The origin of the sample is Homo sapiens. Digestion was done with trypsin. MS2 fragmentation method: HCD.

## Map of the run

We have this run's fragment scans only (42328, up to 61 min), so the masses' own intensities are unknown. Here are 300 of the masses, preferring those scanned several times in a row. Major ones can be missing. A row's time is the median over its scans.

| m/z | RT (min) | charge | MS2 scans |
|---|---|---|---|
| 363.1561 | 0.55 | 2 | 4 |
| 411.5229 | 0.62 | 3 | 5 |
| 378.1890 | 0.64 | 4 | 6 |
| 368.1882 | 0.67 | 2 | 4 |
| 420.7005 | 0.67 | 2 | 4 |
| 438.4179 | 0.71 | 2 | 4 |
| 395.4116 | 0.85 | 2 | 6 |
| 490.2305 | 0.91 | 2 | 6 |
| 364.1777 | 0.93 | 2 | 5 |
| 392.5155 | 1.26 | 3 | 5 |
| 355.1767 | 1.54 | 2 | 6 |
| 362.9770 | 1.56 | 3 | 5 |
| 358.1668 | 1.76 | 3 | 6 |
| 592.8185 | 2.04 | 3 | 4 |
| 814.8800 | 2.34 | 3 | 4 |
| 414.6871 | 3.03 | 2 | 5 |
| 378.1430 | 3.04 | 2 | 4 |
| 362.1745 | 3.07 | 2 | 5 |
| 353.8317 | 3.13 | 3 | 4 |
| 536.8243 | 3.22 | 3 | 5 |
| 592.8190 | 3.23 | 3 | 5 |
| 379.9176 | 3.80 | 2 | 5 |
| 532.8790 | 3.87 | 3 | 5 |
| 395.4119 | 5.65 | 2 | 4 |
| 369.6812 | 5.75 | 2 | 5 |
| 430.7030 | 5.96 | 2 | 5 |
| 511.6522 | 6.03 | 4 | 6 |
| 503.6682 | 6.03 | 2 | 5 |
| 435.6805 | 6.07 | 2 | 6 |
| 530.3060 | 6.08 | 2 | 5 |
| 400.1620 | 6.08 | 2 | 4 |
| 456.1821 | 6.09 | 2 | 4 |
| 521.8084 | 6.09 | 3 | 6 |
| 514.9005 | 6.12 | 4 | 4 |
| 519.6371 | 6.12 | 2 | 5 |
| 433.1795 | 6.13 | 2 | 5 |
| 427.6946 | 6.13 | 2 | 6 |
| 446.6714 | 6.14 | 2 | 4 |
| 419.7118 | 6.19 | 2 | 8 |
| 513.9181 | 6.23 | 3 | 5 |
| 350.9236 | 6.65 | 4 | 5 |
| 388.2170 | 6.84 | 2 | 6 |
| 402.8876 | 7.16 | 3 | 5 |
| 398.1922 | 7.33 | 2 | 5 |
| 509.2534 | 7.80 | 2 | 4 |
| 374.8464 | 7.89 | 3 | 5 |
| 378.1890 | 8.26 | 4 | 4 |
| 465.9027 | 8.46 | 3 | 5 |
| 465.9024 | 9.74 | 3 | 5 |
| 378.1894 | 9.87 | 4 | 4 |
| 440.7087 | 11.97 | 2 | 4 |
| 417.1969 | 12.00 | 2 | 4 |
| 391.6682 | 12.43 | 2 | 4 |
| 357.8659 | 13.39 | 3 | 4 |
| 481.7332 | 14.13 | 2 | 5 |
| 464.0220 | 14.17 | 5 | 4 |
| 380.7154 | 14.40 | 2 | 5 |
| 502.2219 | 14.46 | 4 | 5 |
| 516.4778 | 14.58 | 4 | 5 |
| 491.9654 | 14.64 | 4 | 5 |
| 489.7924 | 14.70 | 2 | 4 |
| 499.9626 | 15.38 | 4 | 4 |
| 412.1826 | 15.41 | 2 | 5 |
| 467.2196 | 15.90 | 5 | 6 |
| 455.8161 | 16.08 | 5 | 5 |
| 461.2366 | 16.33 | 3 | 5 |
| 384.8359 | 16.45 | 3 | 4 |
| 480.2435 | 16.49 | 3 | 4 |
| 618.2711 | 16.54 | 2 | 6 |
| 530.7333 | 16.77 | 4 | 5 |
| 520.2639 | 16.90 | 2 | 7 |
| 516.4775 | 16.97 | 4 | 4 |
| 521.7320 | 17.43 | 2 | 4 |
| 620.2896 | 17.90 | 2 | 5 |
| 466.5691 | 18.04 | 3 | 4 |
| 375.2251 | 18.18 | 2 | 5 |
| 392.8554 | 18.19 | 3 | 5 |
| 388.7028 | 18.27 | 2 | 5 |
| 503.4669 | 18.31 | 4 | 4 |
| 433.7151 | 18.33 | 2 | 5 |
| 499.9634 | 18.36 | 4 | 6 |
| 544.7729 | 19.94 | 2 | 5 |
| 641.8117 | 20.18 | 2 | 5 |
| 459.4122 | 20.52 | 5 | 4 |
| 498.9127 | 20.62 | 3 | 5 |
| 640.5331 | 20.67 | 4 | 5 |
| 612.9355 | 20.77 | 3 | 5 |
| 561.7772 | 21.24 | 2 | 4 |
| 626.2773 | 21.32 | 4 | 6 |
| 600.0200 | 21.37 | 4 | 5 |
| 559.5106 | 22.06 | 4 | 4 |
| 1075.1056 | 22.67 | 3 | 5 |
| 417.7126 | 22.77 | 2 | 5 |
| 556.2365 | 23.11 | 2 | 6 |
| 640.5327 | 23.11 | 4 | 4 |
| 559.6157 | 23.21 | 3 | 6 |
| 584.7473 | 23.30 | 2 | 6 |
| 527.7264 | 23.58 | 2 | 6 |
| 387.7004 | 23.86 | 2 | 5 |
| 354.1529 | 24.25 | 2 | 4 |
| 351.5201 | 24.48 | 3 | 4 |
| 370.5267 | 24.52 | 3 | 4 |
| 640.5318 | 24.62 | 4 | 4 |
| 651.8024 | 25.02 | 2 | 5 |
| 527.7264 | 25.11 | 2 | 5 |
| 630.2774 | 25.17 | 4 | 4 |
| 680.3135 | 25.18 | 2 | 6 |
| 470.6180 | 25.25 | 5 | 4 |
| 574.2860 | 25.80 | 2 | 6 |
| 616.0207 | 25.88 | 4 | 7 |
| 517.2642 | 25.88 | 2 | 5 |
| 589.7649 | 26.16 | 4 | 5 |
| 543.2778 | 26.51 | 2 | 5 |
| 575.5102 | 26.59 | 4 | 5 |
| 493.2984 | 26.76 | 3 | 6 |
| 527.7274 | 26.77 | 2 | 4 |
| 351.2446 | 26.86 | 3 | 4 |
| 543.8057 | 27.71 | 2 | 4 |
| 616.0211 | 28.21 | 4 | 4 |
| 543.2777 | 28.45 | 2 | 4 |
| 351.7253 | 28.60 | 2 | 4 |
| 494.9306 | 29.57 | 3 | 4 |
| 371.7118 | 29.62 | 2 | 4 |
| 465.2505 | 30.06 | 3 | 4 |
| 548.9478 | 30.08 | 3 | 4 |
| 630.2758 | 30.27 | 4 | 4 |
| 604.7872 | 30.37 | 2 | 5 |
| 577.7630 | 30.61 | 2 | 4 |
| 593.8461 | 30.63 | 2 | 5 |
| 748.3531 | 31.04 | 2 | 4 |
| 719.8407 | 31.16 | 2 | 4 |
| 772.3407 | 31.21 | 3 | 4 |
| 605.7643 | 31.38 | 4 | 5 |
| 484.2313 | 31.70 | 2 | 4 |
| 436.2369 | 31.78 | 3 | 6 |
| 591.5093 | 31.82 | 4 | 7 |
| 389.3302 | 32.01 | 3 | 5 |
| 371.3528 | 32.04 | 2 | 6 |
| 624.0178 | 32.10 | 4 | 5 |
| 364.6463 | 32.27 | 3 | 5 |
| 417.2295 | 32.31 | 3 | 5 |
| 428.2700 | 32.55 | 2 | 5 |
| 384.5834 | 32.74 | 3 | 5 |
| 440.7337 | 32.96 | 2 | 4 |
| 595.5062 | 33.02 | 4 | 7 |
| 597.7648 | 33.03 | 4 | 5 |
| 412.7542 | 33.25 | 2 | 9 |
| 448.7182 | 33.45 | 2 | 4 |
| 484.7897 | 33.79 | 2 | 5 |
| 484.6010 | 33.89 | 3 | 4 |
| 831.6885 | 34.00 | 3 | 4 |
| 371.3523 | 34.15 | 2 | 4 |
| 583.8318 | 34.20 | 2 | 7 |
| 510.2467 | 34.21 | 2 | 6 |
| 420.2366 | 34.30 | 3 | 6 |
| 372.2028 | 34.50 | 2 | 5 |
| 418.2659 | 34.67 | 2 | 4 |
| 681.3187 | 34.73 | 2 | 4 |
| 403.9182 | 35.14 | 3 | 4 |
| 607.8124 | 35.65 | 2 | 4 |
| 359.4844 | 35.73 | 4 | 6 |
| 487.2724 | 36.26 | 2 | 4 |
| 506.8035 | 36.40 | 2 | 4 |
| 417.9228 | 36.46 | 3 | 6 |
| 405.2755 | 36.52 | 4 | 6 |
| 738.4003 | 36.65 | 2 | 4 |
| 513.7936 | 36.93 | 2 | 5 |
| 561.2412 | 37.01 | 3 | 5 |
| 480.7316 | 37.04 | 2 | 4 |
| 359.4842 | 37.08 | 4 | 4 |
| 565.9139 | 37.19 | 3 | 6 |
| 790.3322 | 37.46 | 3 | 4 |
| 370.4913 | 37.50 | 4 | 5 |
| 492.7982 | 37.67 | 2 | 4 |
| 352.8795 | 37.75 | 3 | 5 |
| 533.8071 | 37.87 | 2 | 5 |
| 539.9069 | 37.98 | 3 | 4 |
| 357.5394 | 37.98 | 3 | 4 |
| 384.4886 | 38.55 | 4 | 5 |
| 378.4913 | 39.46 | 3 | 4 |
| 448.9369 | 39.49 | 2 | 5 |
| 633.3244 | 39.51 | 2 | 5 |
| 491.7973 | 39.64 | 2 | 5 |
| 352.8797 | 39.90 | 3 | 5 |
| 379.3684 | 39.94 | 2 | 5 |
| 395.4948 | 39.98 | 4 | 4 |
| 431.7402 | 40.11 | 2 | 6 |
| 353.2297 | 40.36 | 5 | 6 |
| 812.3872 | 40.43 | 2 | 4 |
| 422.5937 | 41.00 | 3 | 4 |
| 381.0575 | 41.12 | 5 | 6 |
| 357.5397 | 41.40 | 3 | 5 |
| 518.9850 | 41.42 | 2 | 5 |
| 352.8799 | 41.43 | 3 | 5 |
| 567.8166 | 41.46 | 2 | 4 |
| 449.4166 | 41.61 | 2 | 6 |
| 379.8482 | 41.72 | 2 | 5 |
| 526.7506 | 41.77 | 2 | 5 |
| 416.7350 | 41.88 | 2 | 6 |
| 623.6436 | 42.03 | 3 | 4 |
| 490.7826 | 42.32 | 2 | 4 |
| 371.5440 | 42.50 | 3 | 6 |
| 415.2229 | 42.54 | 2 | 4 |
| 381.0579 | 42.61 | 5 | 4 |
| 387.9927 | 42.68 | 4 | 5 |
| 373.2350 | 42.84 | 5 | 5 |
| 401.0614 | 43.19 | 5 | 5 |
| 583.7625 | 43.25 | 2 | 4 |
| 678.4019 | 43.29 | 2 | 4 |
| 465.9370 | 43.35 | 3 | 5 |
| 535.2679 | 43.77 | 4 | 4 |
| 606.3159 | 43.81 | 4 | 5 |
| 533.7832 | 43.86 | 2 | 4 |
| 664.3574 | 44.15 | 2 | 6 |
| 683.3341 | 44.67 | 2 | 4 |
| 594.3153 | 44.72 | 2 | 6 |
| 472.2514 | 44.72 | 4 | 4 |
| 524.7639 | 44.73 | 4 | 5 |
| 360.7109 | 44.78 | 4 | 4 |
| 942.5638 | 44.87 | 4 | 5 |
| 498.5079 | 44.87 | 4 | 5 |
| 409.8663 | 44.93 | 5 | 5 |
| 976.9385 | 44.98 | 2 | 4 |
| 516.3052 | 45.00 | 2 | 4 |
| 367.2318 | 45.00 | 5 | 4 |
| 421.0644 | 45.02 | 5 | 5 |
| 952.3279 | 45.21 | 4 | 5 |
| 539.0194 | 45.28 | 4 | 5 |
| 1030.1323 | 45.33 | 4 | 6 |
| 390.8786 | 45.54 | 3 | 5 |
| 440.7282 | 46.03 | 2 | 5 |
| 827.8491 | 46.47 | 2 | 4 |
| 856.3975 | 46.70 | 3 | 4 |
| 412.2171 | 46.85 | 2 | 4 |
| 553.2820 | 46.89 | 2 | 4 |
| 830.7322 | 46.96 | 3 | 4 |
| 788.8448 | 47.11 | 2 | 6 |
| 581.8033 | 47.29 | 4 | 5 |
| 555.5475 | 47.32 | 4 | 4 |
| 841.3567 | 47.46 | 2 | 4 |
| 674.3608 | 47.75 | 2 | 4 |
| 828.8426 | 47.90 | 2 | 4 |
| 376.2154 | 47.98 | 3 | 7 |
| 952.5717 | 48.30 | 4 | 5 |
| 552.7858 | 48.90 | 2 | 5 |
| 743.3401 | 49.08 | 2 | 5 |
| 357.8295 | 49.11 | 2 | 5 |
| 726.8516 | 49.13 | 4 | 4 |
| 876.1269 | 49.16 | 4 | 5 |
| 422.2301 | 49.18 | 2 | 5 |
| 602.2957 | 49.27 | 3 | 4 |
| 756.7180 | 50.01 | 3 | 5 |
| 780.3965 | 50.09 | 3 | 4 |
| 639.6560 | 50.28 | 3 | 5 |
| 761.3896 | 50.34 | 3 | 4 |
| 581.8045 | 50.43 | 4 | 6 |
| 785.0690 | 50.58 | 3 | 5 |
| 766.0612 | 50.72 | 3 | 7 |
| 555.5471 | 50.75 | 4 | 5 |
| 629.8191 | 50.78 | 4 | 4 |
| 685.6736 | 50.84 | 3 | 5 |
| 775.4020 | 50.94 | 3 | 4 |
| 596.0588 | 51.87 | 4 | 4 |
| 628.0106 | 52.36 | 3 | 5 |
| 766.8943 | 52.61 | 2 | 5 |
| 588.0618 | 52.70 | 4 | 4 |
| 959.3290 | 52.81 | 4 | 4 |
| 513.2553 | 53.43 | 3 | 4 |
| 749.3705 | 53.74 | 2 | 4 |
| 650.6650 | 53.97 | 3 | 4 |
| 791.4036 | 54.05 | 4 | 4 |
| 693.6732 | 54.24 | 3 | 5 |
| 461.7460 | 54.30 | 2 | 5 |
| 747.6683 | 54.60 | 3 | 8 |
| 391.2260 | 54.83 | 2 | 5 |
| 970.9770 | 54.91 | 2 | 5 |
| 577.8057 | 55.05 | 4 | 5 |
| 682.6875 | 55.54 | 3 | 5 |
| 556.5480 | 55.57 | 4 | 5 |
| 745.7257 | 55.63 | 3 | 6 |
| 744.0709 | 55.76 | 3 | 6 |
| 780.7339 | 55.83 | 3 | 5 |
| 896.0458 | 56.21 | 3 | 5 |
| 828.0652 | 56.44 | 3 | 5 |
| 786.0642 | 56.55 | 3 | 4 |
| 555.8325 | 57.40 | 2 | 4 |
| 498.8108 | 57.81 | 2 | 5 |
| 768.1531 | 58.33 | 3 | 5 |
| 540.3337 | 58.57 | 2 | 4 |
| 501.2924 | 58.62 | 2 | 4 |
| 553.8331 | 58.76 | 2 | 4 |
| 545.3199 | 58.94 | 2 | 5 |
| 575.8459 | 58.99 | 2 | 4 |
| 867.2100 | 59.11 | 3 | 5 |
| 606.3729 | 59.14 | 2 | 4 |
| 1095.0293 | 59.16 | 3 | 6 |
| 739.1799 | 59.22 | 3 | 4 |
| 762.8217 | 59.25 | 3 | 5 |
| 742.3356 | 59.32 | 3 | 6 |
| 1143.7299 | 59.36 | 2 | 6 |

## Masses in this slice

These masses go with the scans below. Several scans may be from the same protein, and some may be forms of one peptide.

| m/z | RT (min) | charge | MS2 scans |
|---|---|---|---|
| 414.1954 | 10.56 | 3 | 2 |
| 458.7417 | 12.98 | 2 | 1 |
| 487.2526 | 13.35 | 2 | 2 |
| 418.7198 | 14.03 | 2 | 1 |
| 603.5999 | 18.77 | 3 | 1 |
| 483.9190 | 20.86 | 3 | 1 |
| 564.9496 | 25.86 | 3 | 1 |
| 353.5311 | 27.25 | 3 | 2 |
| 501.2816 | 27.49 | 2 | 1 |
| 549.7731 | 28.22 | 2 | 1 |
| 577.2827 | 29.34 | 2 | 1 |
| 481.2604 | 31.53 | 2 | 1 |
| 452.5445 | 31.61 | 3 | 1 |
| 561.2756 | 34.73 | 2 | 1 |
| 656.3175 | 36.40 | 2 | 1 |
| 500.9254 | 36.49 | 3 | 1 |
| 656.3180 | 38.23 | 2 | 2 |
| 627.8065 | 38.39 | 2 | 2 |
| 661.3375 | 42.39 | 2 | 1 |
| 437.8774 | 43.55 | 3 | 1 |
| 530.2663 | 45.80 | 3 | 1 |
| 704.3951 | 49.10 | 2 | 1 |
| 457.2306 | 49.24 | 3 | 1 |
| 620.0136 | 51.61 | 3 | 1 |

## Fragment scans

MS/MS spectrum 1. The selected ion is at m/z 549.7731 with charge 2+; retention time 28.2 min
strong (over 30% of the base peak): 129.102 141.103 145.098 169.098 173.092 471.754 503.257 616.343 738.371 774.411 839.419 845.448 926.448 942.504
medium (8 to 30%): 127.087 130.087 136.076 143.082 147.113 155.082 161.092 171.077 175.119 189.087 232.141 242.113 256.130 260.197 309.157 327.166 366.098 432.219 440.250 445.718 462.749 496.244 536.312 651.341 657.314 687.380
Ranking:
#1 ATSTSDM(diox)LLK (probable)
Peak labels:
m/z 129.102: y1-H2O
m/z 130.087: y1-NH3
m/z 145.098: a2
m/z 147.113: y1
m/z 155.082: b2-H2O
m/z 173.092: b2
m/z 242.113: b3-H2O
m/z 260.197: y2
m/z 366.098: SDM(diox) internal
m/z 536.312: y4
m/z 651.341: y5
m/z 738.371: y6
m/z 839.419: y7
m/z 926.448: y8

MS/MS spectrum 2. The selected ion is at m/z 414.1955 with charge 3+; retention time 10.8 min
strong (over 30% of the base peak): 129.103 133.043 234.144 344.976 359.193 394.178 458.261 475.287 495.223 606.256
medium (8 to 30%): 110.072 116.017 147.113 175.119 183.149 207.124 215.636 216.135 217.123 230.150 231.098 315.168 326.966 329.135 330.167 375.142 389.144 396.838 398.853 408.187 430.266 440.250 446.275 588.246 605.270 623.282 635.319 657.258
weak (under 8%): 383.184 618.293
Ranking:
#1 KTEVC(cam)QTC(cam)SK (confident)
Peak labels:
m/z 129.103: y1-H2O
m/z 133.043: imm(C(cam))
m/z 147.113: y1
m/z 216.135: y2-H2O
m/z 230.150: b2
m/z 231.098: TE internal
m/z 234.144: y2
m/z 330.167: TEV internal
m/z 359.193: b3
m/z 394.178: y3
m/z 408.187: p-H2O³⁺
m/z 430.266: a4
m/z 440.250: b4-H2O
m/z 458.261: b4
m/z 495.223: y4
m/z 605.270: y5-H2O
m/z 606.256: y5-NH3
m/z 618.293: b5
m/z 623.282: y5

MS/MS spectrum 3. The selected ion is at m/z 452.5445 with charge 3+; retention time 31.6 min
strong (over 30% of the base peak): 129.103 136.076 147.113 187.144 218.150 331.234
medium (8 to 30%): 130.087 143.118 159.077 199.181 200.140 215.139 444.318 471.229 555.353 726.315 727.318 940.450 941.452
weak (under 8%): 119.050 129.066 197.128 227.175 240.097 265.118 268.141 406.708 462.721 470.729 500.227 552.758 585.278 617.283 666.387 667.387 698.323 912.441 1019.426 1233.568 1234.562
Ranking:
#1 DAGLSFKDDM(diox)PK (unlikely)
Peak labels:
m/z 129.103: y1-H2O
m/z 130.087: y1-NH3
m/z 147.113: y1
m/z 159.077: a2
m/z 500.227: y8²⁺
m/z 585.278: y10²⁺

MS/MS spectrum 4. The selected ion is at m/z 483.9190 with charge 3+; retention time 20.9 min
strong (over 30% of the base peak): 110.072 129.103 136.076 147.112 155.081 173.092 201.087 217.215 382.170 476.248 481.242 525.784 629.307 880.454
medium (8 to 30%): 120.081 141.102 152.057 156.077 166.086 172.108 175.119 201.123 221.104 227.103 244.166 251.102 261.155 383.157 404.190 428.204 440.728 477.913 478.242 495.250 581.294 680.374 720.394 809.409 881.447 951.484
Ranking:
#1 QAAEVAAEK(cam)SFNK (likely)
Peak labels:
m/z 120.081: imm(F)
m/z 129.103: y1-H2O
m/z 147.112: y1
m/z 172.108: a2
m/z 261.155: y2
m/z 382.170: b4-H2O
m/z 383.157: b4-NH3
m/z 440.728: y7²⁺
m/z 476.248: y8²⁺
m/z 477.913: p-H2O³⁺
m/z 478.242: b9²⁺
m/z 481.242: b5-H2O
m/z 495.250: y4
m/z 525.784: y9²⁺
m/z 581.294: y10-H2O²⁺
m/z 680.374: y5
m/z 809.409: y6
m/z 880.454: y7
m/z 951.484: y8

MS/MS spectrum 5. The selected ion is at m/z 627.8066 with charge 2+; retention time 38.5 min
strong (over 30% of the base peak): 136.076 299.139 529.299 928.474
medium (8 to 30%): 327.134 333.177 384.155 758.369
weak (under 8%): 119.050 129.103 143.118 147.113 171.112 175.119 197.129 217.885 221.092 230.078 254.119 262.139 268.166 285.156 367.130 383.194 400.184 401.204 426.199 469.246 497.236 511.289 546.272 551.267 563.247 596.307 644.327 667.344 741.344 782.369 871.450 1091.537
Ranking:
#1 YYGINDPVADK (confident)
Peak labels:
m/z 129.103: y1-H2O
m/z 136.076: imm(Y)
m/z 143.118: GI-CO internal
m/z 147.113: y1
m/z 171.112: GI internal
m/z 197.129: PV internal
m/z 221.092: YG internal
m/z 230.078: ND internal
m/z 262.139: y2
m/z 268.166: PVA internal
m/z 285.156: GIN internal
m/z 299.139: a2
m/z 327.134: b2
m/z 333.177: y3
m/z 383.194: DPVA internal
m/z 384.155: b3
m/z 400.184: GIND internal
m/z 426.199: NDPV internal
m/z 469.246: a4
m/z 497.236: b4
m/z 511.289: y5-H2O
m/z 529.299: y5
m/z 546.272: y10²⁺
m/z 644.327: y6
m/z 741.344: y7-NH3
m/z 758.369: y7
m/z 871.450: y8
m/z 928.474: y9
m/z 1091.537: y10

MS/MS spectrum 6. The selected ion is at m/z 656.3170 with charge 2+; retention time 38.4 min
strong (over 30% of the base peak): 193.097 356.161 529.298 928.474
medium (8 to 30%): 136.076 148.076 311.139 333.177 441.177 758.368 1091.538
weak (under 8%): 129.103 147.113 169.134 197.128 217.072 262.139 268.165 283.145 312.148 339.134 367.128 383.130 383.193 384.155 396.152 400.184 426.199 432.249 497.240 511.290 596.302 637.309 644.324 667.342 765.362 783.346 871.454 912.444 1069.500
Relative to scan 5, the neutral mass is about 57.02 Da heavier. The peaks in common include scan 5's y2, y3, y5, y6, y7, y8, y9 and y10. Shifted by that mass: scan 5's b2 to 384.155, b3 to 441.177.
Ranking:
#1 (cam)-YYGINDPVADK (probable)
Peak labels:
m/z 129.103: y1-H2O
m/z 136.076: imm(Y)
m/z 147.113: y1
m/z 169.134: PV-CO internal
m/z 193.097: a1
m/z 197.128: PV internal
m/z 262.139: y2
m/z 268.165: PVA internal
m/z 333.177: y3
m/z 356.161: a2
m/z 383.193: DPVA internal
m/z 384.155: b2
m/z 400.184: GIND internal
m/z 426.199: NDPV internal
m/z 432.249: y4
m/z 441.177: b3
m/z 511.290: y5-H2O
m/z 529.298: y5
m/z 644.324: y6
m/z 758.368: y7
m/z 871.454: y8
m/z 928.474: y9
m/z 1091.538: y10

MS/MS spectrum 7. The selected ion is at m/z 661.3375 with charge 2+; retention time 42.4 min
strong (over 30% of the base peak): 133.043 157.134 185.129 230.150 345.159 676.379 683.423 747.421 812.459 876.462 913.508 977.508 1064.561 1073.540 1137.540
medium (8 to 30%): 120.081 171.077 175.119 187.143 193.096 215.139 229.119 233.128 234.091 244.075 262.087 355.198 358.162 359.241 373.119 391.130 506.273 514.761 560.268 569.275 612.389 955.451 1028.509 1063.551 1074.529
Ranking:
#1 AIC(cam)TEAGLM(ox)ALR (confident)
Peak labels:
m/z 133.043: imm(C(cam))
m/z 157.134: a2
m/z 175.119: y1
m/z 185.129: b2
m/z 234.091: C(cam)T-CO internal
m/z 244.075: C(cam)T-H2O internal
m/z 262.087: C(cam)T internal
m/z 345.159: b3
m/z 359.241: y3
m/z 373.119: C(cam)TE-H2O internal
m/z 391.130: C(cam)TE internal
m/z 506.273: y4
m/z 560.268: y10-H2O²⁺
m/z 569.275: y10²⁺
m/z 676.379: y6
m/z 683.423: y7-CH4SO
m/z 747.421: y7
m/z 812.459: y8-CH4SO
m/z 876.462: y8
m/z 913.508: y9-CH4SO
m/z 977.508: y9
m/z 1073.540: y10-CH4SO
m/z 1137.540: y10

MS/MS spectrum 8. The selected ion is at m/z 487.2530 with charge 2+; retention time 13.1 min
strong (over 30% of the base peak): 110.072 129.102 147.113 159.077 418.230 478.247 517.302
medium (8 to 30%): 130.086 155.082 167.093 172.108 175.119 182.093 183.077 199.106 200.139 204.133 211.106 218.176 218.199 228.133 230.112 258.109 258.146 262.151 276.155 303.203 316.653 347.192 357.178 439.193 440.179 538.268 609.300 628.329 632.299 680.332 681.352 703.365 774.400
Ranking:
#1 QAAE(cam)VAAEK (probable)
Peak labels:
m/z 129.102: y1-H2O
m/z 130.086: y1-NH3
m/z 147.113: y1
m/z 172.108: a2
m/z 182.093: b2-H2O
m/z 183.077: b2-NH3
m/z 230.112: AE(cam)-CO internal
m/z 258.109: AE(cam) internal
m/z 258.146: y2-H2O
m/z 276.155: y2
m/z 347.192: y3
m/z 357.178: AE(cam)V internal
m/z 418.230: y4
m/z 439.193: b4-H2O
m/z 440.179: b4-NH3
m/z 478.247: p-H2O²⁺
m/z 517.302: y5
m/z 538.268: b5-H2O
m/z 609.300: b6-H2O
m/z 680.332: b7-H2O
m/z 703.365: y6
m/z 774.400: y7

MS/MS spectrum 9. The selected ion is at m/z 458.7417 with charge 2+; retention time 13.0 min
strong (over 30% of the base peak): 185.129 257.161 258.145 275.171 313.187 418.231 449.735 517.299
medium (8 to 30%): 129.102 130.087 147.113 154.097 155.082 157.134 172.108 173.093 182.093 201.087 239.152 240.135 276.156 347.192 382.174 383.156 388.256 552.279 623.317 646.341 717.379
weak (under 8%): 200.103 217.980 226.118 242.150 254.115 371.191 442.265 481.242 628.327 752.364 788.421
Relative to scan 8, the neutral mass is about 57.02 Da lighter. Shared peaks include that scan's y1, y2, y3, y4 and y5. Moved by the same mass: scan 8's y6 to 646.341, y7 to 717.379.
Ranking:
#1 QAAEVAAEK (confident)
Peak labels:
m/z 129.102: y1-H2O
m/z 130.087: y1-NH3
m/z 147.113: y1
m/z 172.108: a2
m/z 173.093: AE-CO internal
m/z 182.093: b2-H2O
m/z 200.103: b2
m/z 201.087: AE internal
m/z 242.150: VAA internal
m/z 254.115: b3-NH3
m/z 258.145: y2-H2O
m/z 276.156: y2
m/z 347.192: y3
m/z 371.191: AAEV internal
m/z 382.174: b4-H2O
m/z 383.156: b4-NH3
m/z 418.231: y4
m/z 449.735: p-H2O²⁺
m/z 481.242: b5-H2O
m/z 517.299: y5
m/z 552.279: b6-H2O
m/z 623.317: b7-H2O
m/z 628.327: y6-H2O
m/z 646.341: y6
m/z 717.379: y7
m/z 752.364: b8-H2O
m/z 788.421: y8

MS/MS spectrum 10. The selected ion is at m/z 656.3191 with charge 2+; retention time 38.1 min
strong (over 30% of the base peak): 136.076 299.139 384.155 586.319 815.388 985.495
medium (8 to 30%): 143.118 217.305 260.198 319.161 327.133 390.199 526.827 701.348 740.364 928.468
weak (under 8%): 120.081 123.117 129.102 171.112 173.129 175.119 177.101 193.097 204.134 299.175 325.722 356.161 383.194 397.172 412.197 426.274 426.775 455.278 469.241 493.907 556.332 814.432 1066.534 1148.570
Against scan 5, this peptide measures about 57.03 Da heavier. Shared peaks include scan 5's b2 and b3. Moved by the same mass: scan 5's y2 to 319.161, y3 to 390.199, y5 to 586.319, y6 to 701.348, y7 to 815.388.
Ranking:
#1 YYGINDPVAD(cam)K (possible)
#2 YYGINDPVADK(cam) (unlikely)
Peak labels (top candidate):
m/z 129.102: y1-H2O
m/z 136.076: imm(Y)
m/z 143.118: GI-CO internal
m/z 171.112: GI internal
m/z 299.139: a2
m/z 319.161: y2
m/z 327.133: b2
m/z 356.161: a3
m/z 383.194: DPVA internal
m/z 384.155: b3
m/z 390.199: y3
m/z 586.319: y5
m/z 701.348: y6
m/z 815.388: y7
m/z 928.468: y8
m/z 985.495: y9
m/z 1148.570: y10

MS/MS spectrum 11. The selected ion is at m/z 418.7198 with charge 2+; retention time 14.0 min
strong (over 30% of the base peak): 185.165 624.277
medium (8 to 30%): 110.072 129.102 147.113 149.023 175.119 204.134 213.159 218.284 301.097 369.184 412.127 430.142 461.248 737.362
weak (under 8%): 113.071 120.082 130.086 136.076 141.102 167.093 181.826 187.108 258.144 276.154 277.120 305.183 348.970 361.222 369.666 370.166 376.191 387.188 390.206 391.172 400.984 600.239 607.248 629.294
Ranking:
#1 VIM(diox)ATNR (probable)
Peak labels:
m/z 175.119: y1
m/z 185.165: a2
m/z 213.159: b2
m/z 277.120: IM(diox) internal
m/z 369.184: y6²⁺
m/z 376.191: b3
m/z 390.206: y3
m/z 461.248: y4
m/z 607.248: y5-NH3
m/z 624.277: y5
m/z 737.362: y6

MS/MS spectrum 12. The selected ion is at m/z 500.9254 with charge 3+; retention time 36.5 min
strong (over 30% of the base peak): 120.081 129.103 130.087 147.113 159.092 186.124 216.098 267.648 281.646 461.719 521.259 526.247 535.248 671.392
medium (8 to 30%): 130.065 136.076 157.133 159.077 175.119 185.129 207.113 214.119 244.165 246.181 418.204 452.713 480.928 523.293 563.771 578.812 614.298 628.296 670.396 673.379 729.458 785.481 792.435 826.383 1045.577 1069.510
Ranking:
#1 NRPH(cam)IC(cam)SFWVK (likely)
#2 (cam)-NRPHIC(cam)SFWVK (unlikely)
Peak labels (top candidate):
m/z 120.081: imm(F)
m/z 129.103: y1-H2O
m/z 130.087: y1-NH3
m/z 147.113: y1
m/z 159.092: imm(W)
m/z 246.181: y2
m/z 281.646: b4²⁺
m/z 418.204: b6²⁺
m/z 452.713: b7-H2O²⁺
m/z 461.719: b7²⁺
m/z 526.247: b8-H2O²⁺
m/z 535.248: b8²⁺
m/z 628.296: b9²⁺
m/z 826.383: y6
m/z 1069.510: b8

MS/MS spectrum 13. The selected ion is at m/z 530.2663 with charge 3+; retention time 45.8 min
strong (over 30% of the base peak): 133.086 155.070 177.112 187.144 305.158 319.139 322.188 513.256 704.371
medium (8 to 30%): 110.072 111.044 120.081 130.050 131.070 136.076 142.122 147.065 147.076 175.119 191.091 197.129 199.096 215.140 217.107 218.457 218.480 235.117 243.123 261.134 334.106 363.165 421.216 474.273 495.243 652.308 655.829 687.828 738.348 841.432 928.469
Ranking:
#1 LTADM(ox)ISHPLGDFR (confident)
Peak labels:
m/z 110.072: imm(H)
m/z 120.081: imm(F)
m/z 175.119: y1
m/z 187.144: a2
m/z 197.129: b2-H2O
m/z 215.140: b2
m/z 235.117: HP internal
m/z 305.158: y2-NH3
m/z 322.188: y2
m/z 334.106: ADM(ox) internal
m/z 421.216: y7²⁺
m/z 652.308: y11²⁺
m/z 655.829: y12-CH4SO²⁺
m/z 687.828: y12²⁺
m/z 704.371: y6
m/z 738.348: y13²⁺
m/z 841.432: y7
m/z 928.469: y8

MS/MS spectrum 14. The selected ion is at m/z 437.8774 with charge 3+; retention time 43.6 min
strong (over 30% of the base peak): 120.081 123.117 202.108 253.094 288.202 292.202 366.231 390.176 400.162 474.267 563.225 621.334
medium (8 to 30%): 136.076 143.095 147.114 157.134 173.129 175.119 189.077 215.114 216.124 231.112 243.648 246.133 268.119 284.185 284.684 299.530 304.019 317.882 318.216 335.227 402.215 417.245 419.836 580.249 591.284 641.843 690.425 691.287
Ranking:
#1 N(deam)HFYQFGEIR (confident)
Peak labels:
m/z 120.081: imm(F)
m/z 136.076: imm(Y)
m/z 175.119: y1
m/z 253.094: b2
m/z 288.202: y2
m/z 400.162: b3
m/z 417.245: y3
m/z 474.267: y4
m/z 563.225: b4
m/z 621.334: y5
m/z 691.287: b5

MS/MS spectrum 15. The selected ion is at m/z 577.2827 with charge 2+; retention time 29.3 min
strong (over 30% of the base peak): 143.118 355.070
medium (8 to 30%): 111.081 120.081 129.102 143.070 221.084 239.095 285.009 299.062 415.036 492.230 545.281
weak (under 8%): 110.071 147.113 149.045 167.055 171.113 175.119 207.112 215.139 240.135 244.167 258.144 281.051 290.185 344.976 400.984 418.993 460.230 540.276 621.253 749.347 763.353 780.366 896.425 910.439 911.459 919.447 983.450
Ranking:
#1 GLSFKDDM(ox)PK (confident)
Peak labels:
m/z 120.081: imm(F)
m/z 129.102: y1-H2O
m/z 143.118: a2
m/z 147.113: y1
m/z 171.113: b2
m/z 240.135: b3-H2O
m/z 244.167: y2
m/z 258.144: b3
m/z 460.230: y8-CH4SO²⁺
m/z 492.230: y8²⁺
m/z 545.281: p-CH4SO²⁺
m/z 621.253: y5
m/z 749.347: y6
m/z 763.353: b7
m/z 896.425: y7
m/z 919.447: y8-CH4SO
m/z 983.450: y8

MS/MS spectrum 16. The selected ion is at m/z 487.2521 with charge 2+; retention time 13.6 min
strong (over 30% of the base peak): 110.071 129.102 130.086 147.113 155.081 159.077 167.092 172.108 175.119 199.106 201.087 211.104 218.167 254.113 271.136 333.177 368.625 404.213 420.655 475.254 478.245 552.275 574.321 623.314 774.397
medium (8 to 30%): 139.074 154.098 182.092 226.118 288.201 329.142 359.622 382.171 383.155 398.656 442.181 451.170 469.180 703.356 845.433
Same precursor as scan 8 and at about the same time. A modification may sit on another residue here, which would move the fragments between the two sites. The peaks in common include that scan's y1, y6 and y7.
Ranking:
#1 QAAEVAAE(cam)K (probable)
Peak labels:
m/z 129.102: y1-H2O
m/z 130.086: y1-NH3
m/z 147.113: y1
m/z 172.108: a2
m/z 182.092: b2-H2O
m/z 201.087: AE internal
m/z 254.113: b3-NH3
m/z 271.136: b3
m/z 333.177: y2
m/z 382.171: b4-H2O
m/z 383.155: b4-NH3
m/z 404.213: y3
m/z 475.254: y4
m/z 478.245: p-H2O²⁺
m/z 552.275: b6-H2O
m/z 574.321: y5
m/z 623.314: b7-H2O
m/z 703.356: y6
m/z 774.397: y7
m/z 845.433: y8

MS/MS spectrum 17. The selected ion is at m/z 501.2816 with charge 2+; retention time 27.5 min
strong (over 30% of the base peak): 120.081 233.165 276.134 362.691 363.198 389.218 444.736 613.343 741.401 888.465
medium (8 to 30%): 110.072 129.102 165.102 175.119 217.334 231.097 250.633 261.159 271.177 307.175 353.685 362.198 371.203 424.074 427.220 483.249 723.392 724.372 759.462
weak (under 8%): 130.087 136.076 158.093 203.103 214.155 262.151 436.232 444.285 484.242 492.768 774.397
Ranking:
#1 IFQIHTSR (confident)
Peak labels:
m/z 110.072: imm(H)
m/z 120.081: imm(F)
m/z 158.093: y1-NH3
m/z 175.119: y1
m/z 233.165: a2
m/z 250.633: y4²⁺
m/z 261.159: b2
m/z 262.151: y2
m/z 276.134: FQ internal
m/z 307.175: y5²⁺
m/z 362.198: b6-NH3²⁺
m/z 362.691: y6-NH3²⁺
m/z 363.198: y3
m/z 371.203: y6²⁺
m/z 389.218: b3
m/z 444.736: y7²⁺
m/z 492.768: p-NH3²⁺
m/z 613.343: y5
m/z 724.372: y6-NH3
m/z 741.401: y6
m/z 888.465: y7

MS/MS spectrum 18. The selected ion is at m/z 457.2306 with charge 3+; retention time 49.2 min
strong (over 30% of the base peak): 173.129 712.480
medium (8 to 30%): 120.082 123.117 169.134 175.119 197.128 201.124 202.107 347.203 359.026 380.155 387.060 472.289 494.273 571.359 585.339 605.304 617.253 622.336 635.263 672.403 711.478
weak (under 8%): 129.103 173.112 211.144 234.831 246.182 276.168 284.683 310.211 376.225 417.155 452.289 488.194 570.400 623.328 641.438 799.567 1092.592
Ranking:
#1 QQC(cam)AFIQFATR (confident)
Peak labels:
m/z 120.082: imm(F)
m/z 175.119: y1
m/z 276.168: y2
m/z 347.203: y3
m/z 417.155: b3
m/z 488.194: b4
m/z 494.273: y4
m/z 605.304: y5-NH3
m/z 617.253: b5-H2O
m/z 622.336: y5
m/z 635.263: b5

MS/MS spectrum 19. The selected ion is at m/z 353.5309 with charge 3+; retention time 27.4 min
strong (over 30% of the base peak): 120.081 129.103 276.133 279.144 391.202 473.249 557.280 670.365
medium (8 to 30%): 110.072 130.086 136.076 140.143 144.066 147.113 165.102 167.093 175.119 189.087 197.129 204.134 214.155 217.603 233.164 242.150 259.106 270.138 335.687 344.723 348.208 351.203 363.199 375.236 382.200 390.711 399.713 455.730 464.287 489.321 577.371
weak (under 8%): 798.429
Compared with scan 17, this peptide measures about 57.02 Da heavier. The peaks in common include scan 17's y1 and y3. Shifted by that mass, divided by the ion's charge: that scan's y4²⁺ to 279.144, y5 to 670.365, y5²⁺ to 335.687, y6 to 798.429, y6²⁺ to 399.713.
Ranking:
#1 IFQIH(cam)TSR (probable)
Peak labels:
m/z 110.072: imm(H)
m/z 120.081: imm(F)
m/z 175.119: y1
m/z 189.087: TS internal
m/z 214.155: QI-CO internal
m/z 233.164: a2
m/z 242.150: QI internal
m/z 270.138: y4-H2O²⁺
m/z 276.133: FQ internal
m/z 279.144: y4²⁺
m/z 335.687: y5²⁺
m/z 363.199: y3
m/z 390.711: b6-NH3²⁺
m/z 391.202: y6-NH3²⁺
m/z 399.713: y6²⁺
m/z 473.249: y7²⁺
m/z 557.280: y4
m/z 670.365: y5
m/z 798.429: y6

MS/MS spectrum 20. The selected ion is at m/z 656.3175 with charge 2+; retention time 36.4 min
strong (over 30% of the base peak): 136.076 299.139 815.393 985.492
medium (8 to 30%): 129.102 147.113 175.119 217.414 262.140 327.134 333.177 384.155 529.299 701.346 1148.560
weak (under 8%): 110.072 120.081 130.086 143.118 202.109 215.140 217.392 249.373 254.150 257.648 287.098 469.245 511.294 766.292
Same precursor as scan 6, but 2 min earlier. A modification may sit on another residue here, which would move the fragments between the two sites. Recurring here: that scan's y1, y2, y3 and y5.
Ranking:
#1 YYGIND(cam)PVADK (probable)
Peak labels:
m/z 129.102: y1-H2O
m/z 130.086: y1-NH3
m/z 136.076: imm(Y)
m/z 147.113: y1
m/z 262.140: y2
m/z 287.098: ND(cam) internal
m/z 299.139: a2
m/z 327.134: b2
m/z 333.177: y3
m/z 384.155: b3
m/z 529.299: y5
m/z 701.346: y6
m/z 815.393: y7
m/z 985.492: y9
m/z 1148.560: y10

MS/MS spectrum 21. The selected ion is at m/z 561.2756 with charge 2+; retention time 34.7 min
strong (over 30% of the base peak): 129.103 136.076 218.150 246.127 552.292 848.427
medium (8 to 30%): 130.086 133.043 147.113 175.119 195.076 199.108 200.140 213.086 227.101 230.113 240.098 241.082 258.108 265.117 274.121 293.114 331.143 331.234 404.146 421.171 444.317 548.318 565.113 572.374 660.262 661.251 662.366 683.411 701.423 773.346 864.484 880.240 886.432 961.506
Ranking:
#1 C(cam)LGENPYIR (confident)
Peak labels:
m/z 133.043: a1
m/z 136.076: imm(Y)
m/z 175.119: y1
m/z 246.127: a2
m/z 274.121: b2
m/z 331.143: b3
m/z 548.318: y4
m/z 662.366: y5
m/z 848.427: y7
m/z 961.506: y8

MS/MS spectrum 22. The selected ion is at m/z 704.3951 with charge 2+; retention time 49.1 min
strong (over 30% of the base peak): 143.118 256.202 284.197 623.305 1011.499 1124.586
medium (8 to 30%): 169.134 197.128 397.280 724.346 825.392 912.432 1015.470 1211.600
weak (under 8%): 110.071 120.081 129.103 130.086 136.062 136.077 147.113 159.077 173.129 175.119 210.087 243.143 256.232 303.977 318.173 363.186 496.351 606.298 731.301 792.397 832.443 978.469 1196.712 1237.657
Ranking:
#1 (cam)-LLIVSTTPYSEK (likely)
Peak labels:
m/z 129.103: y1-H2O
m/z 130.086: y1-NH3
m/z 136.077: imm(Y)
m/z 143.118: a1
m/z 147.113: y1
m/z 256.202: a2
m/z 284.197: b2
m/z 363.186: y3
m/z 397.280: b3
m/z 496.351: b4
m/z 623.305: y5
m/z 724.346: y6
m/z 825.392: y7
m/z 912.432: y8
m/z 1011.499: y9
m/z 1124.586: y10
m/z 1237.657: y11

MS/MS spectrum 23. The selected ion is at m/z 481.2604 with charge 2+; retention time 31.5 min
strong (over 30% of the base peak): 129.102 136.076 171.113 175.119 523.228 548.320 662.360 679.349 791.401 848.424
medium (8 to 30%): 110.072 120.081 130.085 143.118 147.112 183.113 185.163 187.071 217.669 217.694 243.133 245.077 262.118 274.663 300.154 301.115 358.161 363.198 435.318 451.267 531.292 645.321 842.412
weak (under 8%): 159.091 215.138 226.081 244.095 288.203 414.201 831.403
Compared with scan 21, the neutral mass is about 160.03 Da lighter. Shared peaks include scan 21's y1, y4, y5 and y7. Shifted by that mass: scan 21's b3 to 171.113 (b2 here).
Ranking:
#1 LGENPYIR (confident)
Peak labels:
m/z 136.076: imm(Y)
m/z 143.118: a2
m/z 171.113: b2
m/z 175.119: y1
m/z 187.071: GE internal
m/z 274.663: y4²⁺
m/z 288.203: y2
m/z 300.154: b3
m/z 301.115: GEN internal
m/z 414.201: b4
m/z 451.267: y3
m/z 531.292: y4-NH3
m/z 548.320: y4
m/z 662.360: y5
m/z 791.401: y6
m/z 831.403: y7-NH3
m/z 848.424: y7

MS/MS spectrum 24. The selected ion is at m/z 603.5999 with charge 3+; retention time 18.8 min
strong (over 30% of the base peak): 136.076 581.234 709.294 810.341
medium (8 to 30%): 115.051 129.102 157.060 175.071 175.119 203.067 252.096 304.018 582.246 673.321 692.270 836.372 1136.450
Ranking:
#1 SDVNKEYYTQNM(diox)ER (probable)
Peak labels:
m/z 136.076: imm(Y)
m/z 175.071: a2
m/z 175.119: y1
m/z 203.067: b2
m/z 581.234: y4
m/z 673.321: b6
m/z 692.270: y5-NH3
m/z 709.294: y5
m/z 810.341: y6
m/z 836.372: b7

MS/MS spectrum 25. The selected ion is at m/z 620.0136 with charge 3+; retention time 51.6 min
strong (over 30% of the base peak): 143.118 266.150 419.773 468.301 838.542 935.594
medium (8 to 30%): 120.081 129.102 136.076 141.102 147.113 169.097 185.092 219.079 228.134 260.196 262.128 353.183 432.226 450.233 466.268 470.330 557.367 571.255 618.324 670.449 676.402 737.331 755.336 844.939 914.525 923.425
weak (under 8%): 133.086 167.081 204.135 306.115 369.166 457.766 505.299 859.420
Ranking:
#1 M(ox)ASPPAPSPAPPAISPIIK (confident)
Peak labels:
m/z 129.102: y1-H2O
m/z 141.102: PA-CO internal
m/z 147.113: y1
m/z 167.081: SP-H2O internal
m/z 169.097: PA internal
m/z 185.092: SP internal
m/z 219.079: b2
m/z 260.196: y2
m/z 266.150: PPA internal
m/z 306.115: b3
m/z 353.183: ASPP internal
m/z 419.773: y8²⁺
m/z 450.233: PPAPS internal
m/z 466.268: PPAIS internal
m/z 468.301: y9²⁺
m/z 470.330: y4
m/z 557.367: y5
m/z 571.255: b6
m/z 670.449: y6
m/z 737.331: b8-H2O
m/z 755.336: b8
m/z 838.542: y8
m/z 923.425: b10
m/z 935.594: y9

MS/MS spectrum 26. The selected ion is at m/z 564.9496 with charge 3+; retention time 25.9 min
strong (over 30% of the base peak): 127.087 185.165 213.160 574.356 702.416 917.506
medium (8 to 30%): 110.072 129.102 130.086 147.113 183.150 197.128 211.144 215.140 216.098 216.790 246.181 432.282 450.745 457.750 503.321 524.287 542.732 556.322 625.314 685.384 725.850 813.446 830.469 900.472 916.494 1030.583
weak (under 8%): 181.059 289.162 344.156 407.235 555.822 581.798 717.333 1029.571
Ranking:
#1 EISNSDGTRPVGM(diox)LGK (possible)
Peak labels:
m/z 129.102: y1-H2O
m/z 130.086: y1-NH3
m/z 147.113: y1
m/z 215.140: a2
m/z 524.287: y10²⁺
m/z 581.798: y11²⁺
m/z 625.314: y12²⁺
m/z 717.333: y14-NH3²⁺
m/z 725.850: y14²⁺

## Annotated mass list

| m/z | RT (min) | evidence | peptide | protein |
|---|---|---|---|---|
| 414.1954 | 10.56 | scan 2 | KTEVC(cam)QTC(cam)SK | RBM22 |
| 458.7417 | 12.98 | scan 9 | QAAEVAAEK | RBM22 |
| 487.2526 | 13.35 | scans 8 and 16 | QAAEVAAE(cam)K | RBM22 |
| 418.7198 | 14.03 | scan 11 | VIM(diox)ATNR | PSMC1 (or a close relative) |
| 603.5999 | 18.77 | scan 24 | SDVNKEYYTQNM(diox)ER | RBM22 |
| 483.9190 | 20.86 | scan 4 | QAAEVAAEK(cam)SFNK (uncertain) | RBM22, if the peptide is right |
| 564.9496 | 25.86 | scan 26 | EISNSDGTRPVGM(diox)LGK (only a guess) | RBM22, if the peptide is right |
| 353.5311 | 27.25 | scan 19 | IFQIH(cam)TSR | PSMC1 |
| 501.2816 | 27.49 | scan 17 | IFQIHTSR | PSMC1 |
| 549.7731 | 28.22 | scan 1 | ATSTSDM(diox)LLK | RBM22 |
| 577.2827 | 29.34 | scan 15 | GLSFKDDM(ox)PK | RBM22 |
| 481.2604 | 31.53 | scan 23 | LGENPYIR | RBM22 |
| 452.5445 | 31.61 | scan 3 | DAGLSFKDDM(diox)PK (only a guess) | RBM22, if the peptide is right |
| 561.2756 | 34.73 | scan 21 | C(cam)LGENPYIR | RBM22 |
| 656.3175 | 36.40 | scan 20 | YYGIND(cam)PVADK | RBM22 |
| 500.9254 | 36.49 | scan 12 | NRPH(cam)IC(cam)SFWVK (uncertain) | RBM22, if the peptide is right |
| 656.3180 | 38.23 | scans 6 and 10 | (cam)-YYGINDPVADK | RBM22 |
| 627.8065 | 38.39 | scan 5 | YYGINDPVADK | RBM22 |
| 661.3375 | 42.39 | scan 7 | AIC(cam)TEAGLM(ox)ALR | PSMC1 |
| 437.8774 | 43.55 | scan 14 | N(deam)HFYQFGEIR | RBM22 |
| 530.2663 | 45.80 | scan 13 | LTADM(ox)ISHPLGDFR | CDC42EP1 |
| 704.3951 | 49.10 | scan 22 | (cam)-LLIVSTTPYSEK (uncertain) | RUVBL2, if the peptide is right |
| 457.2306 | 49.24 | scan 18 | QQC(cam)AFIQFATR | RBM22 |
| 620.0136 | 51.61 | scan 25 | M(ox)ASPPAPSPAPPAISPIIK | CDC42EP1 |

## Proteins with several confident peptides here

- Scans 1, 2, 5, 6, 8, 9, 14, 15, 16, 18, 20, 21, 23 and 24: 10 peptides of Pre-mRNA-splicing factor RBM22 (RBM22, Q9NW64). These scans cover residues 27-35, 67-76, 100-123, 140-149, 202-212, 250-259 and 267-286 of its 420 residues. Scans 3, 4, 10, 12 and 26 may belong here too.
- Scans 7, 11, 17 and 19: 3 peptides of 26S proteasome regulatory subunit 4 (PSMC1, P62191). These scans cover residues 327-333, 364-371 and 397-408 of its 440 residues. 1 of the peptides could also come from a close relative.
- Scans 13 and 25: 2 peptides of Cdc42 effector protein 1 (CDC42EP1, Q00587). These scans cover residues 33-46 and 99-117 of its 391 residues.